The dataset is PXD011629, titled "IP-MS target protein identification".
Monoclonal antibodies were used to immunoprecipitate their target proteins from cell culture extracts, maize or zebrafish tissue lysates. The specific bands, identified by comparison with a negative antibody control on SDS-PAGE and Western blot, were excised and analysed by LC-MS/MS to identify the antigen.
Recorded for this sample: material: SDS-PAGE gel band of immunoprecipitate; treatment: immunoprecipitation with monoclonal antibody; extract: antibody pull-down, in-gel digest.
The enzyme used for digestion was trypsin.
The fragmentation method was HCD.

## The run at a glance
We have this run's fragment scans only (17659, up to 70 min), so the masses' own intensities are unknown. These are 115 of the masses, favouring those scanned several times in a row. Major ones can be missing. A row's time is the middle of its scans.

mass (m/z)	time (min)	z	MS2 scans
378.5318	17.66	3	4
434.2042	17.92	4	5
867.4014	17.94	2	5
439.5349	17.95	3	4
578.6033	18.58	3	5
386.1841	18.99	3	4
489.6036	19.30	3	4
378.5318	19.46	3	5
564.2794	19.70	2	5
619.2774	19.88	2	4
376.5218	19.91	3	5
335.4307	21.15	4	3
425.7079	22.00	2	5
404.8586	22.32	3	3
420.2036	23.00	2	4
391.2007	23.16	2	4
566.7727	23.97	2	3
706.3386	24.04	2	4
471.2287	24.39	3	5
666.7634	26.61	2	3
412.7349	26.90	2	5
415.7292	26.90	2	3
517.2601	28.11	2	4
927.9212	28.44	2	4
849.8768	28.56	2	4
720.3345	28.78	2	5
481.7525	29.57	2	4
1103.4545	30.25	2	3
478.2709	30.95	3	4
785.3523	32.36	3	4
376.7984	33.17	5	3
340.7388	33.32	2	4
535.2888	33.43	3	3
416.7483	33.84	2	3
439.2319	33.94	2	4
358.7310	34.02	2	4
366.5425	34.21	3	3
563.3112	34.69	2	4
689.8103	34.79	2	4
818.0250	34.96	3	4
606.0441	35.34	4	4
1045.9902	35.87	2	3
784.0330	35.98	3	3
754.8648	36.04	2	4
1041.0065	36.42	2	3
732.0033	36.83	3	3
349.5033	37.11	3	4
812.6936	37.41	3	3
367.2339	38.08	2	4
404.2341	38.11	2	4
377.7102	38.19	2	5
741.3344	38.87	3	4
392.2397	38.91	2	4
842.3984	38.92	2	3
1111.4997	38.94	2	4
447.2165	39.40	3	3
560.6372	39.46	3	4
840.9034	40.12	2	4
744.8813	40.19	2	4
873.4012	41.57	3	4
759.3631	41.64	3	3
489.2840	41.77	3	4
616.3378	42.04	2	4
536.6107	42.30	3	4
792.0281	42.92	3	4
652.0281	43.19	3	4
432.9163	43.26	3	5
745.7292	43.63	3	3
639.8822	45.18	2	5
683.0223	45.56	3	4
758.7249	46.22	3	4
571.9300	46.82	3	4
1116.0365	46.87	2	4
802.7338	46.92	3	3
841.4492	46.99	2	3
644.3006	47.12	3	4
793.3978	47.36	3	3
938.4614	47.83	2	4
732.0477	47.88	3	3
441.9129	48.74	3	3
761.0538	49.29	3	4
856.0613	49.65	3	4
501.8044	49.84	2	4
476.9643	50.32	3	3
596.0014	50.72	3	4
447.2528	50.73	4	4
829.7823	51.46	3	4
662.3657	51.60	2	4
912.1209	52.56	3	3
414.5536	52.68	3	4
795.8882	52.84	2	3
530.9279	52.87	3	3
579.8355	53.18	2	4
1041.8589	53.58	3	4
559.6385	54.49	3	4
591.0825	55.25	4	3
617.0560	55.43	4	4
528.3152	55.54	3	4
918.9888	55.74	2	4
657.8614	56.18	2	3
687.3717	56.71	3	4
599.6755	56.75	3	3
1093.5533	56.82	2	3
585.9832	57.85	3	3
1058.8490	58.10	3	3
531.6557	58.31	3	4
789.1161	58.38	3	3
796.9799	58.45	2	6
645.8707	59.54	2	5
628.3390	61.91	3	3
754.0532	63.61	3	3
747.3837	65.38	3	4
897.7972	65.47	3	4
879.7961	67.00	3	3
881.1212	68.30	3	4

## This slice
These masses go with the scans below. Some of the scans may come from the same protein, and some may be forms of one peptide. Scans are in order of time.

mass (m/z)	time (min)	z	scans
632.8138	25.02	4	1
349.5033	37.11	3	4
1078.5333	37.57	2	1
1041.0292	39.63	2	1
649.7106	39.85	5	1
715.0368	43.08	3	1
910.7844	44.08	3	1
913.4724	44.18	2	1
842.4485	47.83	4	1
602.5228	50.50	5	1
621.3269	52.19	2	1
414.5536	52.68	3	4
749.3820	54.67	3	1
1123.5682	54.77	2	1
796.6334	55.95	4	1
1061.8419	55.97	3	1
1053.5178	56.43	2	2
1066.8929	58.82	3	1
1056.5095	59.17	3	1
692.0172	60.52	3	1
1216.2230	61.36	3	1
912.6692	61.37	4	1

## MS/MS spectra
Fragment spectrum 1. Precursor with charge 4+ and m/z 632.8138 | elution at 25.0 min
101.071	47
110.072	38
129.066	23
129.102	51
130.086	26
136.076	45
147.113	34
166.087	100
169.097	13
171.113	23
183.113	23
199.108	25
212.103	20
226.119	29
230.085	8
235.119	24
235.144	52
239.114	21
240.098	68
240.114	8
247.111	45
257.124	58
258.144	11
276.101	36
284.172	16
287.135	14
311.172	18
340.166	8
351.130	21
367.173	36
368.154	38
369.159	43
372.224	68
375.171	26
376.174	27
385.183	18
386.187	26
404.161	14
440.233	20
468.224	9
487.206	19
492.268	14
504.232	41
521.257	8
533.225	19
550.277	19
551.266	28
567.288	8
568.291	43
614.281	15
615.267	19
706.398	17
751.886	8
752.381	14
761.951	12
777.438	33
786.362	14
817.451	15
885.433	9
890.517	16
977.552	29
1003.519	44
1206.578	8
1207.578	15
Peptide matches: {"TPASSSSALSHPAKPHSVSSAGSSYK": 0.60}
Protein: Ubinuclein-1 (UBN1, Q9NPG3, Homo sapiens), if the peptide is right
What each peak is:
mz,ion
147.11,y1
786.36,y8
885.43,y9
1206.58,y12
751.89,y15++
199.11,b2
129.10,y1-H2O
130.09,y1-NH3
171.11,a2
110.07,H immonium
136.08,Y immonium
752.38,y15++ M+1
Probably co-isolated: TGQSLATLHAHK [z=2] - y2 284.17, b3 287.14, y4 492.27, y6 706.40, y7 777.44, y8 890.52, y9 977.55

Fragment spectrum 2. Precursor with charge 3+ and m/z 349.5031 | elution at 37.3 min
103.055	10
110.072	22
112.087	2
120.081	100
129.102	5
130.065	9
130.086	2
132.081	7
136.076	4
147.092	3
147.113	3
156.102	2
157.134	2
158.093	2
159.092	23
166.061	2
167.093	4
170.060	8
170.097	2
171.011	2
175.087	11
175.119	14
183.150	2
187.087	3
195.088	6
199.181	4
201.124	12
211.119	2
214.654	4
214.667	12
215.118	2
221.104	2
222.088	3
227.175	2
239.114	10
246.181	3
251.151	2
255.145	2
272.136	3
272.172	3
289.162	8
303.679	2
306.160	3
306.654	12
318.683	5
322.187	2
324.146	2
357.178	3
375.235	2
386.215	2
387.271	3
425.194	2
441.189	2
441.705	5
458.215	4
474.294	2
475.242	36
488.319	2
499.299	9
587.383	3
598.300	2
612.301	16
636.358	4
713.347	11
Peptide matches: {"FWTHWNR": 0.99}
Protein: Splicing factor 3A subunit 2 (SF3A2, Q15428, Homo sapiens)
What each peak is:
mz,ion
175.12,y1
289.16,y2
475.24,y3
612.30,y4
306.65,y4++
713.35,y5
357.18,y5++
158.09,y1-NH3
272.14,y2-NH3
458.22,y3-NH3
441.71,y6-NH3++
306.16,a2
211.12,TH-CO internal
221.10,TH-H2O internal
239.11,TH internal
324.15,HW internal
425.19,WTH internal
110.07,H immonium
112.09,R-NH3 immonium
120.08,F immonium
159.09,W immonium

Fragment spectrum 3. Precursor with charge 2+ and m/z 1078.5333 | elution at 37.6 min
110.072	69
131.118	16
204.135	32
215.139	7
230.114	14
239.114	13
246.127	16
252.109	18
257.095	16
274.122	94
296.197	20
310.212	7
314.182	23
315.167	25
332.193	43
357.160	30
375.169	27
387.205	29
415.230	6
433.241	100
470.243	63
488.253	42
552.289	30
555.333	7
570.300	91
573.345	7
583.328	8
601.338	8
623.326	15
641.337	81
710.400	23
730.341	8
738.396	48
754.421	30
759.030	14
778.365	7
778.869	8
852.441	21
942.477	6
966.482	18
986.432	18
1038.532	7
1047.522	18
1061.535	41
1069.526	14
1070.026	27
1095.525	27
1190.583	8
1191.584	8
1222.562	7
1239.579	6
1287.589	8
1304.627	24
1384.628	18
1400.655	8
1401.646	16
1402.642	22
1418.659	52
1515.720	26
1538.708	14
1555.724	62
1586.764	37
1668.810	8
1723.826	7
Peptide matches: {"LC[Carbamidomethyl]LTLHNNEGSYLAHTQGK": 0.99}
Protein: Splicing factor 3A subunit 2 (SF3A2, Q15428, Homo sapiens)
What each peak is:
mz,ion
204.14,y2
332.19,y3
433.24,y4
570.30,y5
641.34,y6
754.42,y7
1061.54,y10
1190.58,y11
1304.63,y12
1418.66,y13
1555.72,y14
778.37,y14++
1668.81,y15
274.12,b2
387.21,b3
488.25,b4
601.34,b5
738.40,b6
852.44,b7
966.48,b8
1095.53,b9
1239.58,b11
1402.64,b12
1515.72,b13
1586.76,b14
1723.83,b15
314.18,y3-H2O
315.17,y3-NH3
415.23,y4-H2O
552.29,y5-H2O
623.33,y6-H2O
1287.59,y12-NH3
1400.66,y13-H2O
1401.65,y13-NH3
1538.71,y14-NH3
470.24,b4-H2O
583.33,b5-H2O
1222.56,b11-NH3
1384.63,b12-H2O
246.13,a2
573.35,a5
710.40,a6
1069.53,precursor-H2O++
1070.03,precursor-NH3++
215.14,LT internal
230.11,TQ internal
239.11,HT internal
252.11,HN internal
357.16,C[Carbamidomethyl]LT-H2O internal
375.17,C[Carbamidomethyl]LT internal
110.07,H immonium
778.87,y14++ M+1
1191.58,y11 M+1

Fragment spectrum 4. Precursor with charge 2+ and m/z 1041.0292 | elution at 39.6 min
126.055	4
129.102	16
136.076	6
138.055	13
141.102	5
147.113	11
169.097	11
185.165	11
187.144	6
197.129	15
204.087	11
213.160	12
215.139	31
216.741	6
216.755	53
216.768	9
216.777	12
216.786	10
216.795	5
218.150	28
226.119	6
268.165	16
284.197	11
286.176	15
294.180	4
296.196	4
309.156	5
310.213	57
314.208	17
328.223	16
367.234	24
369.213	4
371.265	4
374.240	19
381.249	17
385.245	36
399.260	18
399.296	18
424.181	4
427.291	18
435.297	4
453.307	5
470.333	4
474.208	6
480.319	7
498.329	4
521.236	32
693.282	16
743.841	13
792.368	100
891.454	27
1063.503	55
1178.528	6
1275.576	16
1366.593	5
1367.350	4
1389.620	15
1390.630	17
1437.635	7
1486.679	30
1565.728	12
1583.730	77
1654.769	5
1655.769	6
Peptide matches: {"LTLVAPPGGPN[Deamidated]GDSSGGTQGVAK": 0.99}
Protein: Ubinuclein-1 (UBN1, Q9NPG3, Homo sapiens)
What each peak is:
mz,ion
147.11,y1
218.15,y2
374.24,y4
891.45,y10
1063.50,y12
1178.53,y13
1275.58,y14
1389.62,y16
1486.68,y17
743.84,y17++
1583.73,y18
792.37,y18++
1654.77,y19
215.14,b2
328.22,b3
427.29,b4
498.33,b5
129.10,y1-H2O
1565.73,y18-H2O
197.13,b2-H2O
310.21,b3-H2O
480.32,b5-H2O
187.14,a2
399.30,a4
470.33,a5
141.10,AP-CO internal
169.10,AP internal
185.17,LV-CO internal
213.16,LV internal
268.17,VAP internal
284.20,LVA internal
296.20,TLV-H2O internal
309.16,PPGG internal
314.21,TLV internal
381.25,LVAP internal
385.25,TLVA internal
424.18,PGGPN[Deamidated] internal
521.24,PPGGPN[Deamidated] internal
1390.63,y16 M+1
1655.77,y19 M+1

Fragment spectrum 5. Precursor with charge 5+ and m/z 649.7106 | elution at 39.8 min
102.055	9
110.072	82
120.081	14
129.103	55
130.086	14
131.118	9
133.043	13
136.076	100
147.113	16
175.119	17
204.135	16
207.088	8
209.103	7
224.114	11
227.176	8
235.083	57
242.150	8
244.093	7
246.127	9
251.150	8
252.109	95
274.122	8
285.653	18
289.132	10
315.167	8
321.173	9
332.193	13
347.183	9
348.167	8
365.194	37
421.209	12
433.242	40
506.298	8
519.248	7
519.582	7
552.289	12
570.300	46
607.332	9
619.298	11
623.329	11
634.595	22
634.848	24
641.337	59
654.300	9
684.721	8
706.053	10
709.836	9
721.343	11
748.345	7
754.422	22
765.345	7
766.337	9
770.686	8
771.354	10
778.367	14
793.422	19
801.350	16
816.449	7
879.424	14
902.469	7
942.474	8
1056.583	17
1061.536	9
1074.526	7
Compared with scan 3, the neutral mass is about 1088.46 Da heavier. Shared peaks include scan 3's y2, y3, y4, y5, y6, y7, y10 and y14++.
Peptide matches: {"NHLGSYEC[Carbamidomethyl]KLC[Carbamidomethyl]LTLHNNEGSYLAHTQGK": 0.90}
Protein: Splicing factor 3A subunit 2 (SF3A2, Q15428, Homo sapiens)
What each peak is:
mz,ion
147.11,y1
204.14,y2
332.19,y3
433.24,y4
570.30,y5
285.65,y5++
641.34,y6
321.17,y6++
754.42,y7
1061.54,y10
709.84,y13++
778.37,y14++
519.25,y14+++
252.11,b2
365.19,b3
801.35,b7
129.10,y1-H2O
130.09,y1-NH3
315.17,y3-NH3
552.29,y5-H2O
623.33,y6-H2O
235.08,b2-NH3
347.18,b3-H2O
348.17,b3-NH3
654.30,b6-H2O
224.11,a2
209.10,AH internal
244.09,NE internal
246.13,LC[Carbamidomethyl]-CO internal
251.15,HL internal
274.12,LC[Carbamidomethyl] internal
289.13,C[Carbamidomethyl]K internal
421.21,LGSY internal
102.06,E immonium
110.07,H immonium
133.04,C(cam) immonium
136.08,Y immonium
519.58,y14+++ M+1

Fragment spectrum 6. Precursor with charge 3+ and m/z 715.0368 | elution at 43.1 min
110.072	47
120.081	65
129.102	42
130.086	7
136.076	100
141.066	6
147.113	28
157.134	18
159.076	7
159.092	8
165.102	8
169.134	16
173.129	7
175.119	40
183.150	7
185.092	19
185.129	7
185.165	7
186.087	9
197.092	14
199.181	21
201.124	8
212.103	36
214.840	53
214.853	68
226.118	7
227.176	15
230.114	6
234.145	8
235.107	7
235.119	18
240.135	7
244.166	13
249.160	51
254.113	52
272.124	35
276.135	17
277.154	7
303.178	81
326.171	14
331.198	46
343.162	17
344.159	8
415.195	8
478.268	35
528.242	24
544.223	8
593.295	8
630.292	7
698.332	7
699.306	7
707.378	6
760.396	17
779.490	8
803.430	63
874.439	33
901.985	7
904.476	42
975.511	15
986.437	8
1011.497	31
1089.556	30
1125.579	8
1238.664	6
Peptide matches: {"LYPNM[Oxidation]TAVLLHNTQLDQR": 0.90}
Protein: Polyribonucleotide nucleotidyltransferase 1, mitochondrial (PNPT1, Q8TCS8, Homo sapiens)
What each peak is:
mz,ion
175.12,y1
303.18,y2
760.40,y6
874.44,y7
1011.50,y8
277.15,b2
249.16,a2
344.16,NTQ internal
630.29,PNM[Oxidation]TAV internal
110.07,H immonium
136.08,Y immonium

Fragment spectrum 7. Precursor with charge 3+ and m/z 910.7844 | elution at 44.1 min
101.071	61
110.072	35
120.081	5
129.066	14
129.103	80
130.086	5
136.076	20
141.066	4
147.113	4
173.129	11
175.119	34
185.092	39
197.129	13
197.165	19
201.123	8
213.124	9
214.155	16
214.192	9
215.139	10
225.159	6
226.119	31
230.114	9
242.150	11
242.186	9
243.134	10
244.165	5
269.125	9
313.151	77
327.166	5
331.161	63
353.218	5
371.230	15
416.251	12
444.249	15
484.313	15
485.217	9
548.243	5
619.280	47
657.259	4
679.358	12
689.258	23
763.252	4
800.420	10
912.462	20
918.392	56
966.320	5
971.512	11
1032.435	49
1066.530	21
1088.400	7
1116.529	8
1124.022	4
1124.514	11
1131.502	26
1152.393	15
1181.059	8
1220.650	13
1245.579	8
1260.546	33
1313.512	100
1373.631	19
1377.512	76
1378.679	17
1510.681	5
Peptide matches: {"KIEISTIASNYHLEVNPSDAGNSDR": 0.99}
Protein: Replication factor C subunit 3 (RFC3, P40938, Homo sapiens)
What each peak is:
mz,ion
175.12,y1
548.24,y5
619.28,y6
918.39,y9
1032.44,y10
1131.50,y11
1260.55,y12
1373.63,y13
1510.68,y14
1124.02,y21++
242.19,b2
371.23,b3
484.31,b4
1220.65,b11
679.36,b12++
800.42,b14++
225.16,b2-NH3
353.22,b3-H2O
214.19,a2
110.07,H immonium
136.08,Y immonium
1124.51,y21++ M+1

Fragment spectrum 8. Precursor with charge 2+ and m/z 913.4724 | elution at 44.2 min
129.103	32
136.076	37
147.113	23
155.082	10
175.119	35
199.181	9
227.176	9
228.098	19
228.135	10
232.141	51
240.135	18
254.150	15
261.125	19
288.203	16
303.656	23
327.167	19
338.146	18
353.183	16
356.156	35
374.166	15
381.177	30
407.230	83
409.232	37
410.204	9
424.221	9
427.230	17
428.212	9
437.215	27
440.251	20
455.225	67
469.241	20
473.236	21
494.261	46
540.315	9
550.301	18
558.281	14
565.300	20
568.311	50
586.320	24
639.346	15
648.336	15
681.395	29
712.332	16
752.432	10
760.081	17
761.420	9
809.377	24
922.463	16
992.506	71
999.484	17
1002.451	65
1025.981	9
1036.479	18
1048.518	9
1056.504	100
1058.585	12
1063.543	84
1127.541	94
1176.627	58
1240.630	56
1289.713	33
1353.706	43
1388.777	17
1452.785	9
Peptide matches: {"GASGTVLLAGSSLM[Oxidation]ASPYK": 0.99}
Protein: Ubinuclein-1 (UBN1, Q9NPG3, Homo sapiens)
What each peak is:
mz,ion
147.11,y1
407.23,y3
494.26,y4
565.30,y5
712.33,y6
999.48,y9
1056.50,y10
1127.54,y11
1240.63,y12
1353.71,y13
1452.79,y14
374.17,b5
473.24,b6
586.32,b7
129.10,y1-H2O
648.34,y6-CH4SO
761.42,y7-CH4SO
992.51,y10-CH4SO
1063.54,y11-CH4SO
1176.63,y12-CH4SO
1289.71,y13-CH4SO
1388.78,y14-CH4SO
356.16,b5-H2O
455.23,b6-H2O
568.31,b7-H2O
681.40,b8-H2O
752.43,b9-H2O
199.18,LL-CO internal
227.18,LL internal
261.13,LM[Oxidation] internal
136.08,Y immonium

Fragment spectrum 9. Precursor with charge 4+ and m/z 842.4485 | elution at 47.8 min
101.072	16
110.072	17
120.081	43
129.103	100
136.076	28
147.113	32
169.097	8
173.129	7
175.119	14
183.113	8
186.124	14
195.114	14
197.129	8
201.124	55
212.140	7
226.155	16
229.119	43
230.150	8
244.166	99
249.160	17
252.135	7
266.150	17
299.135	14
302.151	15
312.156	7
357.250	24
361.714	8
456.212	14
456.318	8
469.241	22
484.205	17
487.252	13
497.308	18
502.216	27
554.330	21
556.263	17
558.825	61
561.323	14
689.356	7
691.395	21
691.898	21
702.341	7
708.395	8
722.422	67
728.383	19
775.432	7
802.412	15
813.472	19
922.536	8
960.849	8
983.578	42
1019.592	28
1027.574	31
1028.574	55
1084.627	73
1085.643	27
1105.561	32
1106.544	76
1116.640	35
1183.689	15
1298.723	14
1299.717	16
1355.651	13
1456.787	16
Peptide matches: {"ETKQFFLQFHFKM[Oxidation]EKPPAPPSLPAGPPGVK": 0.90}
Protein: Splicing factor 3A subunit 2 (SF3A2, Q15428, Homo sapiens)
What each peak is:
mz,ion
147.11,y1
497.31,y5
249.16,y5++
554.33,y6
722.42,y8
361.71,y8++
922.54,y10
1019.59,y11
1116.64,y12
558.83,y12++
691.40,y15++
960.85,y26+++
487.25,b4
129.10,y1-H2O
469.24,b4-H2O
252.14,GPP internal
266.15,PPA internal
101.07,Q immonium
110.07,H immonium
120.08,F immonium
691.90,y15++ M+1

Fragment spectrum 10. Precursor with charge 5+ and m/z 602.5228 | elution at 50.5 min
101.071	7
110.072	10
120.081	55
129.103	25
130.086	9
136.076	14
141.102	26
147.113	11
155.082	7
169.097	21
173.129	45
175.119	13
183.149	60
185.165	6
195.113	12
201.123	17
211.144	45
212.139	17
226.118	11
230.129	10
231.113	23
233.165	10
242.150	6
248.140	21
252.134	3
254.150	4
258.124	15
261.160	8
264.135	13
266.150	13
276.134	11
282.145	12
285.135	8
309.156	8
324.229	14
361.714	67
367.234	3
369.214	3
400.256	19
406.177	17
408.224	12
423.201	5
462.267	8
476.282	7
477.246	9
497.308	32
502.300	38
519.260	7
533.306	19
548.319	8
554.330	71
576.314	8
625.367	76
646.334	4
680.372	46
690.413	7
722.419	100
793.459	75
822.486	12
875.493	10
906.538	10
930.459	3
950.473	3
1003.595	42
Against scan 9, this peptide measures about 358.19 Da lighter. Shared peaks include scan 9's y1, y5, y6, y8 and y8++.
Peptide matches: {"QFFLQFHFKM[Oxidation]EKPPAPPSLPAGPPGVK": 0.90}
Protein: Splicing factor 3A subunit 2 (SF3A2, Q15428, Homo sapiens)
What each peak is:
mz,ion
147.11,y1
400.26,y4
497.31,y5
554.33,y6
625.37,y7
722.42,y8
361.71,y8++
276.13,b2
423.20,b3
129.10,y1-H2O
130.09,y1-NH3
258.12,b2-H2O
406.18,b3-NH3
519.26,b4-NH3
646.33,b5-H2O
930.46,b7-H2O
101.07,a1
248.14,a2
141.10,PA-CO internal
155.08,GP internal
169.10,PA internal
173.13,SL-CO internal
183.15,LP-CO internal
195.11,PP internal
201.12,SL internal
211.14,LP internal
226.12,PAG internal
233.17,FL-CO internal
242.15,LQ internal
252.13,GPP internal
254.15,PGV internal
261.16,FL internal
264.14,PPS-H2O internal
266.15,PPA internal
282.15,PPS internal
285.14,FH internal
309.16,GPPG internal
369.21,SLPA internal
477.25,PAGPPG internal
110.07,H immonium
120.08,F immonium

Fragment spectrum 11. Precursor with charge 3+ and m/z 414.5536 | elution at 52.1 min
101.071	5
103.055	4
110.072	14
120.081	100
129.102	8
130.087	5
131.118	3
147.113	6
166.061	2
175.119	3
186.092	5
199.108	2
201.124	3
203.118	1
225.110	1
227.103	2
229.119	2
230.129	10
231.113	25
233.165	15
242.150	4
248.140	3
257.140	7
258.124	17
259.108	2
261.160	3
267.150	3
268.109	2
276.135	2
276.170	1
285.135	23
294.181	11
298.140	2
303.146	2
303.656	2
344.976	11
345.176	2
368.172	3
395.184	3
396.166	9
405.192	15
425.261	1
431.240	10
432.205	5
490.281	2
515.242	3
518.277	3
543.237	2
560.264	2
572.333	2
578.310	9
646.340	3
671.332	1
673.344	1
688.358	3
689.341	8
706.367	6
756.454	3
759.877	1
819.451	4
Peptide matches: {"QFFLQFHFK": 0.99}
Protein: Splicing factor 3A subunit 2 (SF3A2, Q15428, Homo sapiens)
What each peak is:
mz,ion
147.11,y1
294.18,y2
431.24,y3
578.31,y4
706.37,y5
819.45,y6
276.14,b2
129.10,y1-H2O
130.09,y1-NH3
276.17,y2-H2O
689.34,y5-NH3
345.18,y5-NH3++
258.12,b2-H2O
259.11,b2-NH3
405.19,b3-H2O
518.28,b4-H2O
646.34,b5-H2O
101.07,a1
248.14,a2
233.17,FL-CO internal
242.15,LQ internal
257.14,FH-CO internal
261.16,FL internal
285.14,FH internal
432.21,FHF internal
560.26,QFHF internal
110.07,H immonium
120.08,F immonium

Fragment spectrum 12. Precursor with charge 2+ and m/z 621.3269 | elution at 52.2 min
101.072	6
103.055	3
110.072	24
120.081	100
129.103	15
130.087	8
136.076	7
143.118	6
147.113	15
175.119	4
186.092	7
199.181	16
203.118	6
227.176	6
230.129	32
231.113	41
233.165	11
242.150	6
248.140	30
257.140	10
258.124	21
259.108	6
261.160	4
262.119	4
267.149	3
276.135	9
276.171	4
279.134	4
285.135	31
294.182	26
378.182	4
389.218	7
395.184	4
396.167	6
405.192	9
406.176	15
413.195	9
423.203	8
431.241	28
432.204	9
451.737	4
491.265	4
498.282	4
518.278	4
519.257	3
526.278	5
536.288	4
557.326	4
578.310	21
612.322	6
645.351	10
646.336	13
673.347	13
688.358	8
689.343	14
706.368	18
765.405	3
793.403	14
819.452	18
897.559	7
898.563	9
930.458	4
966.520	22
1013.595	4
Same neutral mass as scan 11, at another charge and at about the same time. Recurring here: that scan's b2, y1, y2, y3, y4, y5 and y6.
Peptide matches: {"QFFLQFHFK": 0.99}
Protein: Splicing factor 3A subunit 2 (SF3A2, Q15428, Homo sapiens)
What each peak is:
mz,ion
147.11,y1
294.18,y2
431.24,y3
578.31,y4
706.37,y5
819.45,y6
966.52,y7
276.14,b2
423.20,b3
536.29,b4
129.10,y1-H2O
130.09,y1-NH3
276.17,y2-H2O
689.34,y5-NH3
258.12,b2-H2O
259.11,b2-NH3
405.19,b3-H2O
406.18,b3-NH3
518.28,b4-H2O
519.26,b4-NH3
646.34,b5-H2O
793.40,b6-H2O
930.46,b7-H2O
101.07,a1
248.14,a2
612.32,precursor-H2O++
233.17,FL-CO internal
242.15,LQ internal
257.14,FH-CO internal
261.16,FL internal
285.14,FH internal
389.22,FLQ internal
413.20,QFH internal
432.20,FHF internal
526.28,LQFH internal
110.07,H immonium
120.08,F immonium

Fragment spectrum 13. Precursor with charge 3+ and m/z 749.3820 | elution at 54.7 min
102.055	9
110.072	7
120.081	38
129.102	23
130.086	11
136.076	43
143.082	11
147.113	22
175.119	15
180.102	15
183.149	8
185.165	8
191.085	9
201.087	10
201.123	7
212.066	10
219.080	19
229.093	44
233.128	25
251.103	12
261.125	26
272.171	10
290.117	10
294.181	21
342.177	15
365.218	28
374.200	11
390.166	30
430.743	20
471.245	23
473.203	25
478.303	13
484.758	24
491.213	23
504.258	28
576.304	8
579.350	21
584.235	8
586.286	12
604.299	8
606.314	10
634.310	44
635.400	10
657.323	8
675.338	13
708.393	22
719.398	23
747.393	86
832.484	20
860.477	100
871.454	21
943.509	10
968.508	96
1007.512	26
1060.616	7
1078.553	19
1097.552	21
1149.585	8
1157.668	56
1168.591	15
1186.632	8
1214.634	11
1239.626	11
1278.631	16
Peptide matches: {"RWQYLLM[Oxidation]AAEPYETIAFK": 0.99}
Protein: Splicing factor 3A subunit 2 (SF3A2, Q15428, Homo sapiens)
What each peak is:
mz,ion
147.11,y1
294.18,y2
365.22,y3
478.30,y4
579.35,y5
708.39,y6
871.45,y7
968.51,y8
484.76,y8++
1097.55,y9
1168.59,y10
1239.63,y11
471.25,b3
634.31,b4
747.39,b5
374.20,b5++
860.48,b6
430.74,b6++
1007.51,b7
504.26,b7++
1078.55,b8
1149.59,b9
1278.63,b10
129.10,y1-H2O
130.09,y1-NH3
943.51,b7-CH4SO
1214.63,b10-CH4SO
606.31,a4
719.40,a5
832.48,a6
143.08,AA internal
191.09,M[Oxidation]A-CO internal
201.09,AE internal
219.08,M[Oxidation]A internal
261.13,LM[Oxidation] internal
290.12,M[Oxidation]AA internal
390.17,EPY internal
491.21,PYET internal
604.30,PYETI internal
675.34,PYETIA internal
102.06,E immonium
120.08,F immonium
136.08,Y immonium

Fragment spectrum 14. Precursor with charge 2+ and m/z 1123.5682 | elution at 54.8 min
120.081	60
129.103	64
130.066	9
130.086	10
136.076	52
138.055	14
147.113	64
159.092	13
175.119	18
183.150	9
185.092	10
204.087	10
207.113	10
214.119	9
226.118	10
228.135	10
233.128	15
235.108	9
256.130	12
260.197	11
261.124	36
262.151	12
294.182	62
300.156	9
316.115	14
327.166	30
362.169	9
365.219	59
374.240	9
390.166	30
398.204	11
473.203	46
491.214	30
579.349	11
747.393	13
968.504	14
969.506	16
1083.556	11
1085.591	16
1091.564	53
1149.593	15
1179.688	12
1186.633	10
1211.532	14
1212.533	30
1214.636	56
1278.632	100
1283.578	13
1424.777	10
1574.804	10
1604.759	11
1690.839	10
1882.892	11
The same neutral mass as scan 13, at another charge and at about the same time. Shared peaks include scan 13's b5, b9, b10, y1, y2, y3, y5 and y8.
Peptide matches: {"RWQYLLM[Oxidation]AAEPYETIAFK": 0.90}
Protein: Splicing factor 3A subunit 2 (SF3A2, Q15428, Homo sapiens)
What each peak is:
mz,ion
147.11,y1
294.18,y2
365.22,y3
579.35,y5
968.50,y8
747.39,b5
1149.59,b9
1278.63,b10
129.10,y1-H2O
130.09,y1-NH3
1085.59,b9-CH4SO
1214.64,b10-CH4SO
1091.56,precursor-CH4SO++
390.17,EPY internal
491.21,PYET internal
120.08,F immonium
136.08,Y immonium
159.09,W immonium
969.51,y8 M+1

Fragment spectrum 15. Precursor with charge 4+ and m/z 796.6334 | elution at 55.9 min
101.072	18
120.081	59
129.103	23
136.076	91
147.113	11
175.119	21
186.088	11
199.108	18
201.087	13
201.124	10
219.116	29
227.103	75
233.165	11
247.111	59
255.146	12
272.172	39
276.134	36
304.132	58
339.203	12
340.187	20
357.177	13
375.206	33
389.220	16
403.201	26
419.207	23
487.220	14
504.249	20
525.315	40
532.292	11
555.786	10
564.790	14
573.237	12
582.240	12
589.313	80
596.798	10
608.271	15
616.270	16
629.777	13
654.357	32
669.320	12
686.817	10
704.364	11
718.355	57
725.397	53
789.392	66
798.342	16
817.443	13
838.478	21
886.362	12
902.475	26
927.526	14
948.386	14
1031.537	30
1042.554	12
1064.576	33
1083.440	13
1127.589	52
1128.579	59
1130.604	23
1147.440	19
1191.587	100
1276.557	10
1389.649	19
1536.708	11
Peptide matches: {"QRDSEM[Oxidation]GQQSLLFQIDYPEIAEGIM[Oxidation]PR": 0.99}
Protein: Splicing factor 3A subunit 2 (SF3A2, Q15428, Homo sapiens)
What each peak is:
mz,ion
175.12,y1
272.17,y2
419.21,y3
532.29,y4
589.31,y5
718.36,y6
789.39,y7
902.48,y8
1128.58,y10
564.79,y10++
487.22,b4
616.27,b5
948.39,b8
582.24,b10++
1276.56,b11
1389.65,b12
1536.71,b13
255.15,y2-NH3
525.32,y5-CH4SO
654.36,y6-CH4SO
725.40,y7-CH4SO
838.48,y8-CH4SO
1064.58,y10-CH4SO
555.79,y10-H2O++
573.24,b10-H2O++
629.78,b11-H2O++
686.82,b12-NH3++
101.07,a1
186.09,GQ internal
199.11,PE-CO internal
201.09,AE internal
201.12,SL internal
227.10,PE internal
276.13,FQ internal
340.19,PEI internal
357.18,QID internal
389.22,LFQ internal
504.25,FQID internal
120.08,F immonium
136.08,Y immonium

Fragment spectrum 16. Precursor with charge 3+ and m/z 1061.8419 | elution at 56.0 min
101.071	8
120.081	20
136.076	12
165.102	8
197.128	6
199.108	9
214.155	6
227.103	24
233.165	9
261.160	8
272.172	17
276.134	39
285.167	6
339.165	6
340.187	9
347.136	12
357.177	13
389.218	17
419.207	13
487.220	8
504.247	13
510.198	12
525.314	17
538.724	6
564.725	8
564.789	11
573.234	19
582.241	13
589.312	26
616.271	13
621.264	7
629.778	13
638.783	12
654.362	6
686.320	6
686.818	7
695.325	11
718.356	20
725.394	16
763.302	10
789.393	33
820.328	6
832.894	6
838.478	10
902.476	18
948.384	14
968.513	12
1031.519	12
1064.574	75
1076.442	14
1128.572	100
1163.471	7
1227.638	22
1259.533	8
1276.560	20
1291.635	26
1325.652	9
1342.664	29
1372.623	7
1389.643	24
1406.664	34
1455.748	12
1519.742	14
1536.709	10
The same neutral mass as scan 15, at another charge and at about the same time. Recurring here: that scan's y2, y3, y5, y6, y7, y8, y10 and y10++.
Peptide matches: {"QRDSEM[Oxidation]GQQSLLFQIDYPEIAEGIM[Oxidation]PR": 0.99}
Protein: Splicing factor 3A subunit 2 (SF3A2, Q15428, Homo sapiens)
What each peak is:
mz,ion
272.17,y2
419.21,y3
589.31,y5
718.36,y6
789.39,y7
902.48,y8
1031.52,y9
1128.57,y10
564.79,y10++
1291.64,y11
1406.66,y12
1519.74,y13
285.17,b2
616.27,b5
763.30,b6
820.33,b7
948.38,b8
1076.44,b9
538.72,b9++
1163.47,b10
582.24,b10++
1276.56,b11
638.78,b11++
1389.64,b12
695.33,b12++
1536.71,b13
832.89,b14++
525.31,y5-CH4SO
654.36,y6-CH4SO
725.39,y7-CH4SO
838.48,y8-CH4SO
1064.57,y10-CH4SO
1227.64,y11-CH4SO
1342.66,y12-CH4SO
1455.75,y13-CH4SO
573.23,b10-H2O++
1259.53,b11-NH3
629.78,b11-H2O++
1325.65,b12-CH4SO
1372.62,b12-NH3
686.32,b12-H2O++
686.82,b12-NH3++
101.07,a1
199.11,PE-CO internal
227.10,PE internal
233.17,LF-CO internal
261.16,LF internal
276.13,FQ internal
340.19,PEI internal
357.18,QID internal
389.22,LFQ internal
504.25,FQID internal
120.08,F immonium
136.08,Y immonium

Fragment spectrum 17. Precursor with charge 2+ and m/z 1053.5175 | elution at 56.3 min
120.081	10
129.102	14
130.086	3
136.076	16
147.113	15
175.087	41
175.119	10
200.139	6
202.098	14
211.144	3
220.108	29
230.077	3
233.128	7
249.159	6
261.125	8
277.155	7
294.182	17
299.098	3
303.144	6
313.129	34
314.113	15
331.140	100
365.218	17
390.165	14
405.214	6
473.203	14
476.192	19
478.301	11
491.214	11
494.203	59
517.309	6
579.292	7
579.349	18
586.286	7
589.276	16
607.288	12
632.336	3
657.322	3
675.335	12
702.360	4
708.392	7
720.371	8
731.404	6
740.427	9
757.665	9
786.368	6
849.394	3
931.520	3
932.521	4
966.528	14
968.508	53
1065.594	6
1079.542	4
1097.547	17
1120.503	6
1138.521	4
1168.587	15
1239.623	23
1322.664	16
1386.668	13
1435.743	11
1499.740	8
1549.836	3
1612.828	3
Against scan 14, the neutral mass is about 140.10 Da lighter. Shared peaks include scan 14's y1, y2, y3, y5 and y8. Shifted by that mass: scan 14's b5 to 607.29 (b4 here), b10 to 1138.52 (b9 here).
Peptide matches: {"W[Oxidation]QYLLM[Oxidation]AAEPYETIAFK": 0.70}
Protein: Splicing factor 3A subunit 2 (SF3A2, Q15428, Homo sapiens), if the peptide is right
What each peak is:
mz,ion
147.11,y1
294.18,y2
365.22,y3
478.30,y4
579.35,y5
708.39,y6
968.51,y8
1097.55,y9
1168.59,y10
1239.62,y11
1386.67,y12
1499.74,y13
1612.83,y14
331.14,b2
494.20,b3
607.29,b4
720.37,b5
1138.52,b9
129.10,y1-H2O
130.09,y1-NH3
277.16,y2-NH3
1079.54,y9-H2O
1322.66,y12-CH4SO
1435.74,y13-CH4SO
313.13,b2-H2O
314.11,b2-NH3
476.19,b3-H2O
589.28,b4-H2O
702.36,b5-H2O
849.39,b6-H2O
1120.50,b9-H2O
175.09,a1
303.14,a2
579.29,a4
261.13,LM[Oxidation] internal
390.17,EPY internal
405.21,QYL internal
491.21,PYET internal
675.34,PYETIA internal
120.08,F immonium
136.08,Y immonium

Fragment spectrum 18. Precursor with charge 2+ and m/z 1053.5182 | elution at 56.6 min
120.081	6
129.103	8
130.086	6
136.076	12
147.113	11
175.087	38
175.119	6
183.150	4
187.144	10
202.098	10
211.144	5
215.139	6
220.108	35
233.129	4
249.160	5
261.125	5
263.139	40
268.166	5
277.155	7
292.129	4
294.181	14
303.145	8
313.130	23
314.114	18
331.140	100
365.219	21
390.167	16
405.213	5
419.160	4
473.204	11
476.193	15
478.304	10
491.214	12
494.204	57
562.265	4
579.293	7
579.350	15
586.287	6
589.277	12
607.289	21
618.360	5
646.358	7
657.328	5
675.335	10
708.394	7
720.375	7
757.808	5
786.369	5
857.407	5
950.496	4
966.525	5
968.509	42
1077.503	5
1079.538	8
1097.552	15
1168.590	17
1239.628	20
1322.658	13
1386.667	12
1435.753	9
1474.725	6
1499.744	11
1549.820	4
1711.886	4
Compared with scan 14, this peptide measures about 140.10 Da lighter. Shared peaks include that scan's y1, y2, y3, y5 and y8. Shifted by that mass: scan 14's b5 to 607.29 (b4 here).
Peptide matches: {"W[Oxidation]QYLLM[Oxidation]AAEPYETIAFK": 0.75}
Protein: Splicing factor 3A subunit 2 (SF3A2, Q15428, Homo sapiens), if the peptide is right
What each peak is:
mz,ion
147.11,y1
294.18,y2
365.22,y3
478.30,y4
579.35,y5
708.39,y6
968.51,y8
1097.55,y9
1168.59,y10
1239.63,y11
1386.67,y12
1499.74,y13
331.14,b2
494.20,b3
607.29,b4
720.38,b5
129.10,y1-H2O
130.09,y1-NH3
277.16,y2-NH3
950.50,y8-H2O
1079.54,y9-H2O
1322.66,y12-CH4SO
1435.75,y13-CH4SO
1711.89,y15-CH4SO
313.13,b2-H2O
314.11,b2-NH3
476.19,b3-H2O
589.28,b4-H2O
175.09,a1
303.15,a2
579.29,a4
187.14,TI-CO internal
215.14,TI internal
261.13,LM[Oxidation] internal
292.13,QY internal
390.17,EPY internal
405.21,QYL internal
419.16,M[Oxidation]AAE internal
491.21,PYET internal
675.34,PYETIA internal
120.08,F immonium
136.08,Y immonium

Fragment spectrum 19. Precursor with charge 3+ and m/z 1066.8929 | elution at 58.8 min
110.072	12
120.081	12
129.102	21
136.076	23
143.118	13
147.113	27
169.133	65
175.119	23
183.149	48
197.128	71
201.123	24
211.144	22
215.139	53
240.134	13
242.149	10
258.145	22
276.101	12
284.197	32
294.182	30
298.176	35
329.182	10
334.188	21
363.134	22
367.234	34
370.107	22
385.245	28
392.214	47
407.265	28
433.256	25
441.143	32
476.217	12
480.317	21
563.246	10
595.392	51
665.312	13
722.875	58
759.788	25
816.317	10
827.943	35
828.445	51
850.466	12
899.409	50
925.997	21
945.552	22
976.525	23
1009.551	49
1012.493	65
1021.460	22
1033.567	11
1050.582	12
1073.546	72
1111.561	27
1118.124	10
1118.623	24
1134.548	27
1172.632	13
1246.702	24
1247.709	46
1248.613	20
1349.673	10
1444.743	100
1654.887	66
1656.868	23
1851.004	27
Peptide matches: {"LSGAM[Oxidation]SSNSLGIITPVPIPVHVLSFSADSSAK": 0.99}
Protein: Ubinuclein-1 (UBN1, Q9NPG3, Homo sapiens)
What each peak is:
mz,ion
147.11,y1
392.21,y4
665.31,y7
899.41,y9
1012.49,y10
1111.56,y11
1248.61,y12
1444.74,y14
722.88,y14++
1654.89,y16
827.94,y16++
1851.00,y18
926.00,y18++
976.53,y19++
1118.12,y22++
201.12,b2
258.15,b3
329.18,b4
476.22,b5
563.25,b6
1021.46,b11
1134.55,b12
129.10,y1-H2O
240.13,b3-H2O
276.10,GAM[Oxidation] internal
284.20,LGI internal
294.18,PVP internal
298.18,TPV internal
334.19,PVH internal
363.13,SGAM[Oxidation] internal
385.25,GIIT internal
407.27,PVPI internal
433.26,PVHV internal
110.07,H immonium
120.08,F immonium
828.45,y16++ M+1
1118.62,y22++ M+1

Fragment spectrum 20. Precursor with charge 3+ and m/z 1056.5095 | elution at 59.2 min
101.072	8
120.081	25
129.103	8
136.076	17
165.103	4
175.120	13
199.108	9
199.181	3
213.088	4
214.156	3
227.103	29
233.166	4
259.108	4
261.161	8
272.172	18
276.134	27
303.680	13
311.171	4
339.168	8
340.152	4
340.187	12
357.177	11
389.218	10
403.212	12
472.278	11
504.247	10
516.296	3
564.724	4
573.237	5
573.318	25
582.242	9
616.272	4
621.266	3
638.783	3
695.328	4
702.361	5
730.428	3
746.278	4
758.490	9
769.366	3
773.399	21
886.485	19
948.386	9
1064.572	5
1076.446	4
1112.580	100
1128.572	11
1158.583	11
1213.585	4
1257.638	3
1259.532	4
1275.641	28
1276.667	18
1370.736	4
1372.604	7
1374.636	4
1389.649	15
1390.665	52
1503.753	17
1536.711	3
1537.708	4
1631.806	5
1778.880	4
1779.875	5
Relative to scan 16, this peptide measures about 16.00 Da lighter. The peaks in common include scan 16's b8, b9, b10++, b11++, b12, b12++, b13 and y2. Shifted by that mass: scan 16's y3 to 403.21, y5 to 573.32, y6 to 702.36, y7 to 773.40, y8 to 886.49.
Peptide matches: {"QRDSEM[Oxidation]GQQSLLFQIDYPEIAEGIMPR": 0.99}
Protein: Splicing factor 3A subunit 2 (SF3A2, Q15428, Homo sapiens)
What each peak is:
mz,ion
175.12,y1
272.17,y2
403.21,y3
516.30,y4
573.32,y5
702.36,y6
773.40,y7
886.49,y8
1112.58,y10
1275.64,y11
1390.67,y12
1503.75,y13
1631.81,y14
1778.88,y15
616.27,b5
948.39,b8
1076.45,b9
582.24,b10++
638.78,b11++
1389.65,b12
695.33,b12++
1536.71,b13
1257.64,y11-H2O
746.28,b6-NH3
573.24,b10-H2O++
1259.53,b11-NH3
1374.64,b24-NH3++
101.07,a1
199.11,PE-CO internal
227.10,PE internal
233.17,LF-CO internal
261.16,LF internal
276.13,FQ internal
340.19,PEI internal
357.18,QID internal
389.22,LFQ internal
504.25,FQID internal
120.08,F immonium
136.08,Y immonium
1537.71,b13 M+1
1779.88,y15 M+1

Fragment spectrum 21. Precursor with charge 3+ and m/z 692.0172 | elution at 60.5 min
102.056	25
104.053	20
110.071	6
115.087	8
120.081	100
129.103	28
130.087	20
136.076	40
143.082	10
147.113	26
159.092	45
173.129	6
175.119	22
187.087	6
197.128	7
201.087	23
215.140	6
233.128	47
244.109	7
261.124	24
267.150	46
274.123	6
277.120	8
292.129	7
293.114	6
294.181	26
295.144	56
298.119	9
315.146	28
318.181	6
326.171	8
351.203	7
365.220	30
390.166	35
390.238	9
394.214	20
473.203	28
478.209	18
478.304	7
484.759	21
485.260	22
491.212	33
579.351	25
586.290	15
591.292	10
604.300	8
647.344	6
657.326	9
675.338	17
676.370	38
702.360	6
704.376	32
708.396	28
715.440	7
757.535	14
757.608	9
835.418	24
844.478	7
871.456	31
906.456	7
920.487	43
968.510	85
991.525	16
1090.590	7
Against scan 14, the neutral mass is about 172.09 Da lighter. Shared peaks include that scan's y1, y2, y3, y5 and y8.
Peptide matches: {"WQYLLMAAEPYETIAFK": 0.99}
Protein: Splicing factor 3A subunit 2 (SF3A2, Q15428, Homo sapiens)
What each peak is:
mz,ion
147.11,y1
294.18,y2
365.22,y3
478.30,y4
579.35,y5
708.40,y6
871.46,y7
968.51,y8
484.76,y8++
315.15,b2
478.21,b3
591.29,b4
704.38,b5
835.42,b6
906.46,b7
129.10,y1-H2O
130.09,y1-NH3
298.12,b2-NH3
115.09,AA-CO internal
143.08,AA internal
197.13,TI-H2O internal
201.09,AE internal
215.14,TI internal
233.13,PY-CO internal
261.12,PY internal
274.12,MAA internal
292.13,QY internal
293.11,YE internal
390.17,EPY internal
390.24,YLL internal
491.21,PYET internal
604.30,PYETI internal
675.34,PYETIA internal
102.06,E immonium
104.05,M immonium
120.08,F immonium
136.08,Y immonium
159.09,W immonium
485.26,y8++ M+1

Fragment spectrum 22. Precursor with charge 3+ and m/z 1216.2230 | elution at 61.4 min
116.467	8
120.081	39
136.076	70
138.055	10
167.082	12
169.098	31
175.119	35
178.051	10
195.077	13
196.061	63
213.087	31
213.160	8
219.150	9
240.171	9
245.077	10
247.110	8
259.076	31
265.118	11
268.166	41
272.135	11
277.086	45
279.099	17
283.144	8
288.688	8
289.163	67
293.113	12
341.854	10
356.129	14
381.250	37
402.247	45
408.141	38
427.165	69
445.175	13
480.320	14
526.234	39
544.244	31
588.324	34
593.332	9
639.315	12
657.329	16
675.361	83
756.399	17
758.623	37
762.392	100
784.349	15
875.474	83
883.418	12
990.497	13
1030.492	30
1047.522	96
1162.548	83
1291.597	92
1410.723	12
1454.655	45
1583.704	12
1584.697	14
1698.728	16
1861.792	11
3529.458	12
Peptide matches: {"EM[Oxidation]PAVLVFKDETYFVYDEYEDGDLSSWINR": 0.99}
Protein: Protein disulfide-isomerase TMX3 (TMX3, Q96JJ7, Homo sapiens)
What each peak is:
mz,ion
175.12,y1
289.16,y2
402.25,y3
588.32,y4
675.36,y5
762.39,y6
875.47,y7
990.50,y8
1047.52,y9
1162.55,y10
1291.60,y11
1454.66,y12
1583.70,y13
1698.73,y14
1861.79,y15
277.09,b2
445.18,b4
544.24,b5
657.33,b6
756.40,b7
272.14,y2-NH3
1030.49,y9-NH3
213.09,b2-CH4SO
259.08,b2-H2O
356.13,b3-H2O
427.17,b4-H2O
526.23,b5-H2O
593.33,b6-CH4SO
639.32,b6-H2O
169.10,PA internal
213.16,VL internal
245.08,DE internal
247.11,TY-H2O internal
265.12,TY internal
268.17,PAV internal
279.10,YD internal
293.11,EY internal
381.25,PAVL internal
408.14,YDE internal
480.32,PAVLV internal
120.08,F immonium
136.08,Y immonium
1584.70,y13 M+1

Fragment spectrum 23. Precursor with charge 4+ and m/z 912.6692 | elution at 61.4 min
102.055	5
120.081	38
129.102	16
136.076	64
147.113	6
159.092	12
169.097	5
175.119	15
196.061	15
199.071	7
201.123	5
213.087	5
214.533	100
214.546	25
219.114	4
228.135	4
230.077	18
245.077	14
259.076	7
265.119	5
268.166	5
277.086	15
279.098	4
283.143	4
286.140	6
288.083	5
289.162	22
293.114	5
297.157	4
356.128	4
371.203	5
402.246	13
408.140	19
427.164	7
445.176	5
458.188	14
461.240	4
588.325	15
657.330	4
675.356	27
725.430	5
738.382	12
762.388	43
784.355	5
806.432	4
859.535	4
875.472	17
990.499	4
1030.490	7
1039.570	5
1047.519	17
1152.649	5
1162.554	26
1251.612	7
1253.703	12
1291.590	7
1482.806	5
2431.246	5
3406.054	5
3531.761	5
Peptide matches: {"EM[Oxidation]PAVLVFKDETYFVYDEYEDGDLSSWINR via the M+1 peak": 0.90}
Protein: Protein disulfide-isomerase TMX3 (TMX3, Q96JJ7, Homo sapiens)
What each peak is:
mz,ion
175.12,y1
289.16,y2
402.25,y3
588.33,y4
675.36,y5
762.39,y6
875.47,y7
990.50,y8
1047.52,y9
1162.55,y10
1291.59,y11
277.09,b2
445.18,b4
657.33,b6
1030.49,y9-NH3
213.09,b2-CH4SO
259.08,b2-H2O
356.13,b3-H2O
427.16,b4-H2O
738.38,b7-H2O
102.06,a1
169.10,PA internal
201.12,LS internal
228.14,IN internal
245.08,DE internal
265.12,TY internal
268.17,PAV internal
279.10,YD internal
286.14,GDL internal
288.08,DGD internal
293.11,EY internal
408.14,YDE internal
120.08,F immonium
136.08,Y immonium
159.09,W immonium

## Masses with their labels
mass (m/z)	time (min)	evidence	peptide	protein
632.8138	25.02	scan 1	TPASSSSALSHPAKPHSVSSAGSSYK (uncertain)	UBN1, if the peptide is right
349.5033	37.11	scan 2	FWTHWNR	SF3A2
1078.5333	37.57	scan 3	LC[Carbamidomethyl]LTLHNNEGSYLAHTQGK	SF3A2
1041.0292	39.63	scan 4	LTLVAPPGGPN[Deamidated]GDSSGGTQGVAK	UBN1
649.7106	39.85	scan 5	NHLGSYEC[Carbamidomethyl]KLC[Carbamidomethyl]LTLHNNEGSYLAHTQGK	SF3A2
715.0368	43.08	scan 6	LYPNM[Oxidation]TAVLLHNTQLDQR	PNPT1
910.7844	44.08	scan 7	KIEISTIASNYHLEVNPSDAGNSDR	RFC3
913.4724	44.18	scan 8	GASGTVLLAGSSLM[Oxidation]ASPYK	UBN1
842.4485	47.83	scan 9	ETKQFFLQFHFKM[Oxidation]EKPPAPPSLPAGPPGVK	SF3A2
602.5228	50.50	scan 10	QFFLQFHFKM[Oxidation]EKPPAPPSLPAGPPGVK	SF3A2
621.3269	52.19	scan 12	QFFLQFHFK	SF3A2
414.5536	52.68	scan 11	QFFLQFHFK	SF3A2
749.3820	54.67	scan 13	RWQYLLM[Oxidation]AAEPYETIAFK	SF3A2
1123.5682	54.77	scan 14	RWQYLLM[Oxidation]AAEPYETIAFK	SF3A2
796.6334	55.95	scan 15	QRDSEM[Oxidation]GQQSLLFQIDYPEIAEGIM[Oxidation]PR	SF3A2
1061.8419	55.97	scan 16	QRDSEM[Oxidation]GQQSLLFQIDYPEIAEGIM[Oxidation]PR	SF3A2
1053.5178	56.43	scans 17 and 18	W[Oxidation]QYLLM[Oxidation]AAEPYETIAFK (uncertain)	SF3A2, if the peptide is right
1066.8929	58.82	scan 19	LSGAM[Oxidation]SSNSLGIITPVPIPVHVLSFSADSSAK	UBN1
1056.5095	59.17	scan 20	QRDSEM[Oxidation]GQQSLLFQIDYPEIAEGIMPR	SF3A2
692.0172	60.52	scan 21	WQYLLMAAEPYETIAFK	SF3A2
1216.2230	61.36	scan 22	EM[Oxidation]PAVLVFKDETYFVYDEYEDGDLSSWINR	TMX3
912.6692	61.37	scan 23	EM[Oxidation]PAVLVFKDETYFVYDEYEDGDLSSWINR via the M+1 peak	TMX3

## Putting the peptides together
- Scans 2, 3, 5, 9, 10, 11, 12, 13, 14, 15, 16, 20 and 21: 9 peptides of Splicing factor 3A subunit 2 (SF3A2, Q15428, Homo sapiens). These scans cover residues 49-76, 122-148, 165-182 and 195-231 of its 464 residues. Scans 17 and 18 may belong here too.
- Scans 4, 8 and 19: 3 peptides of Ubinuclein-1 (UBN1, Q9NPG3, Homo sapiens). These scans cover residues 964-986, 1010-1028 and 1034-1065 of its 1134 residues. Scan 1 may belong here too.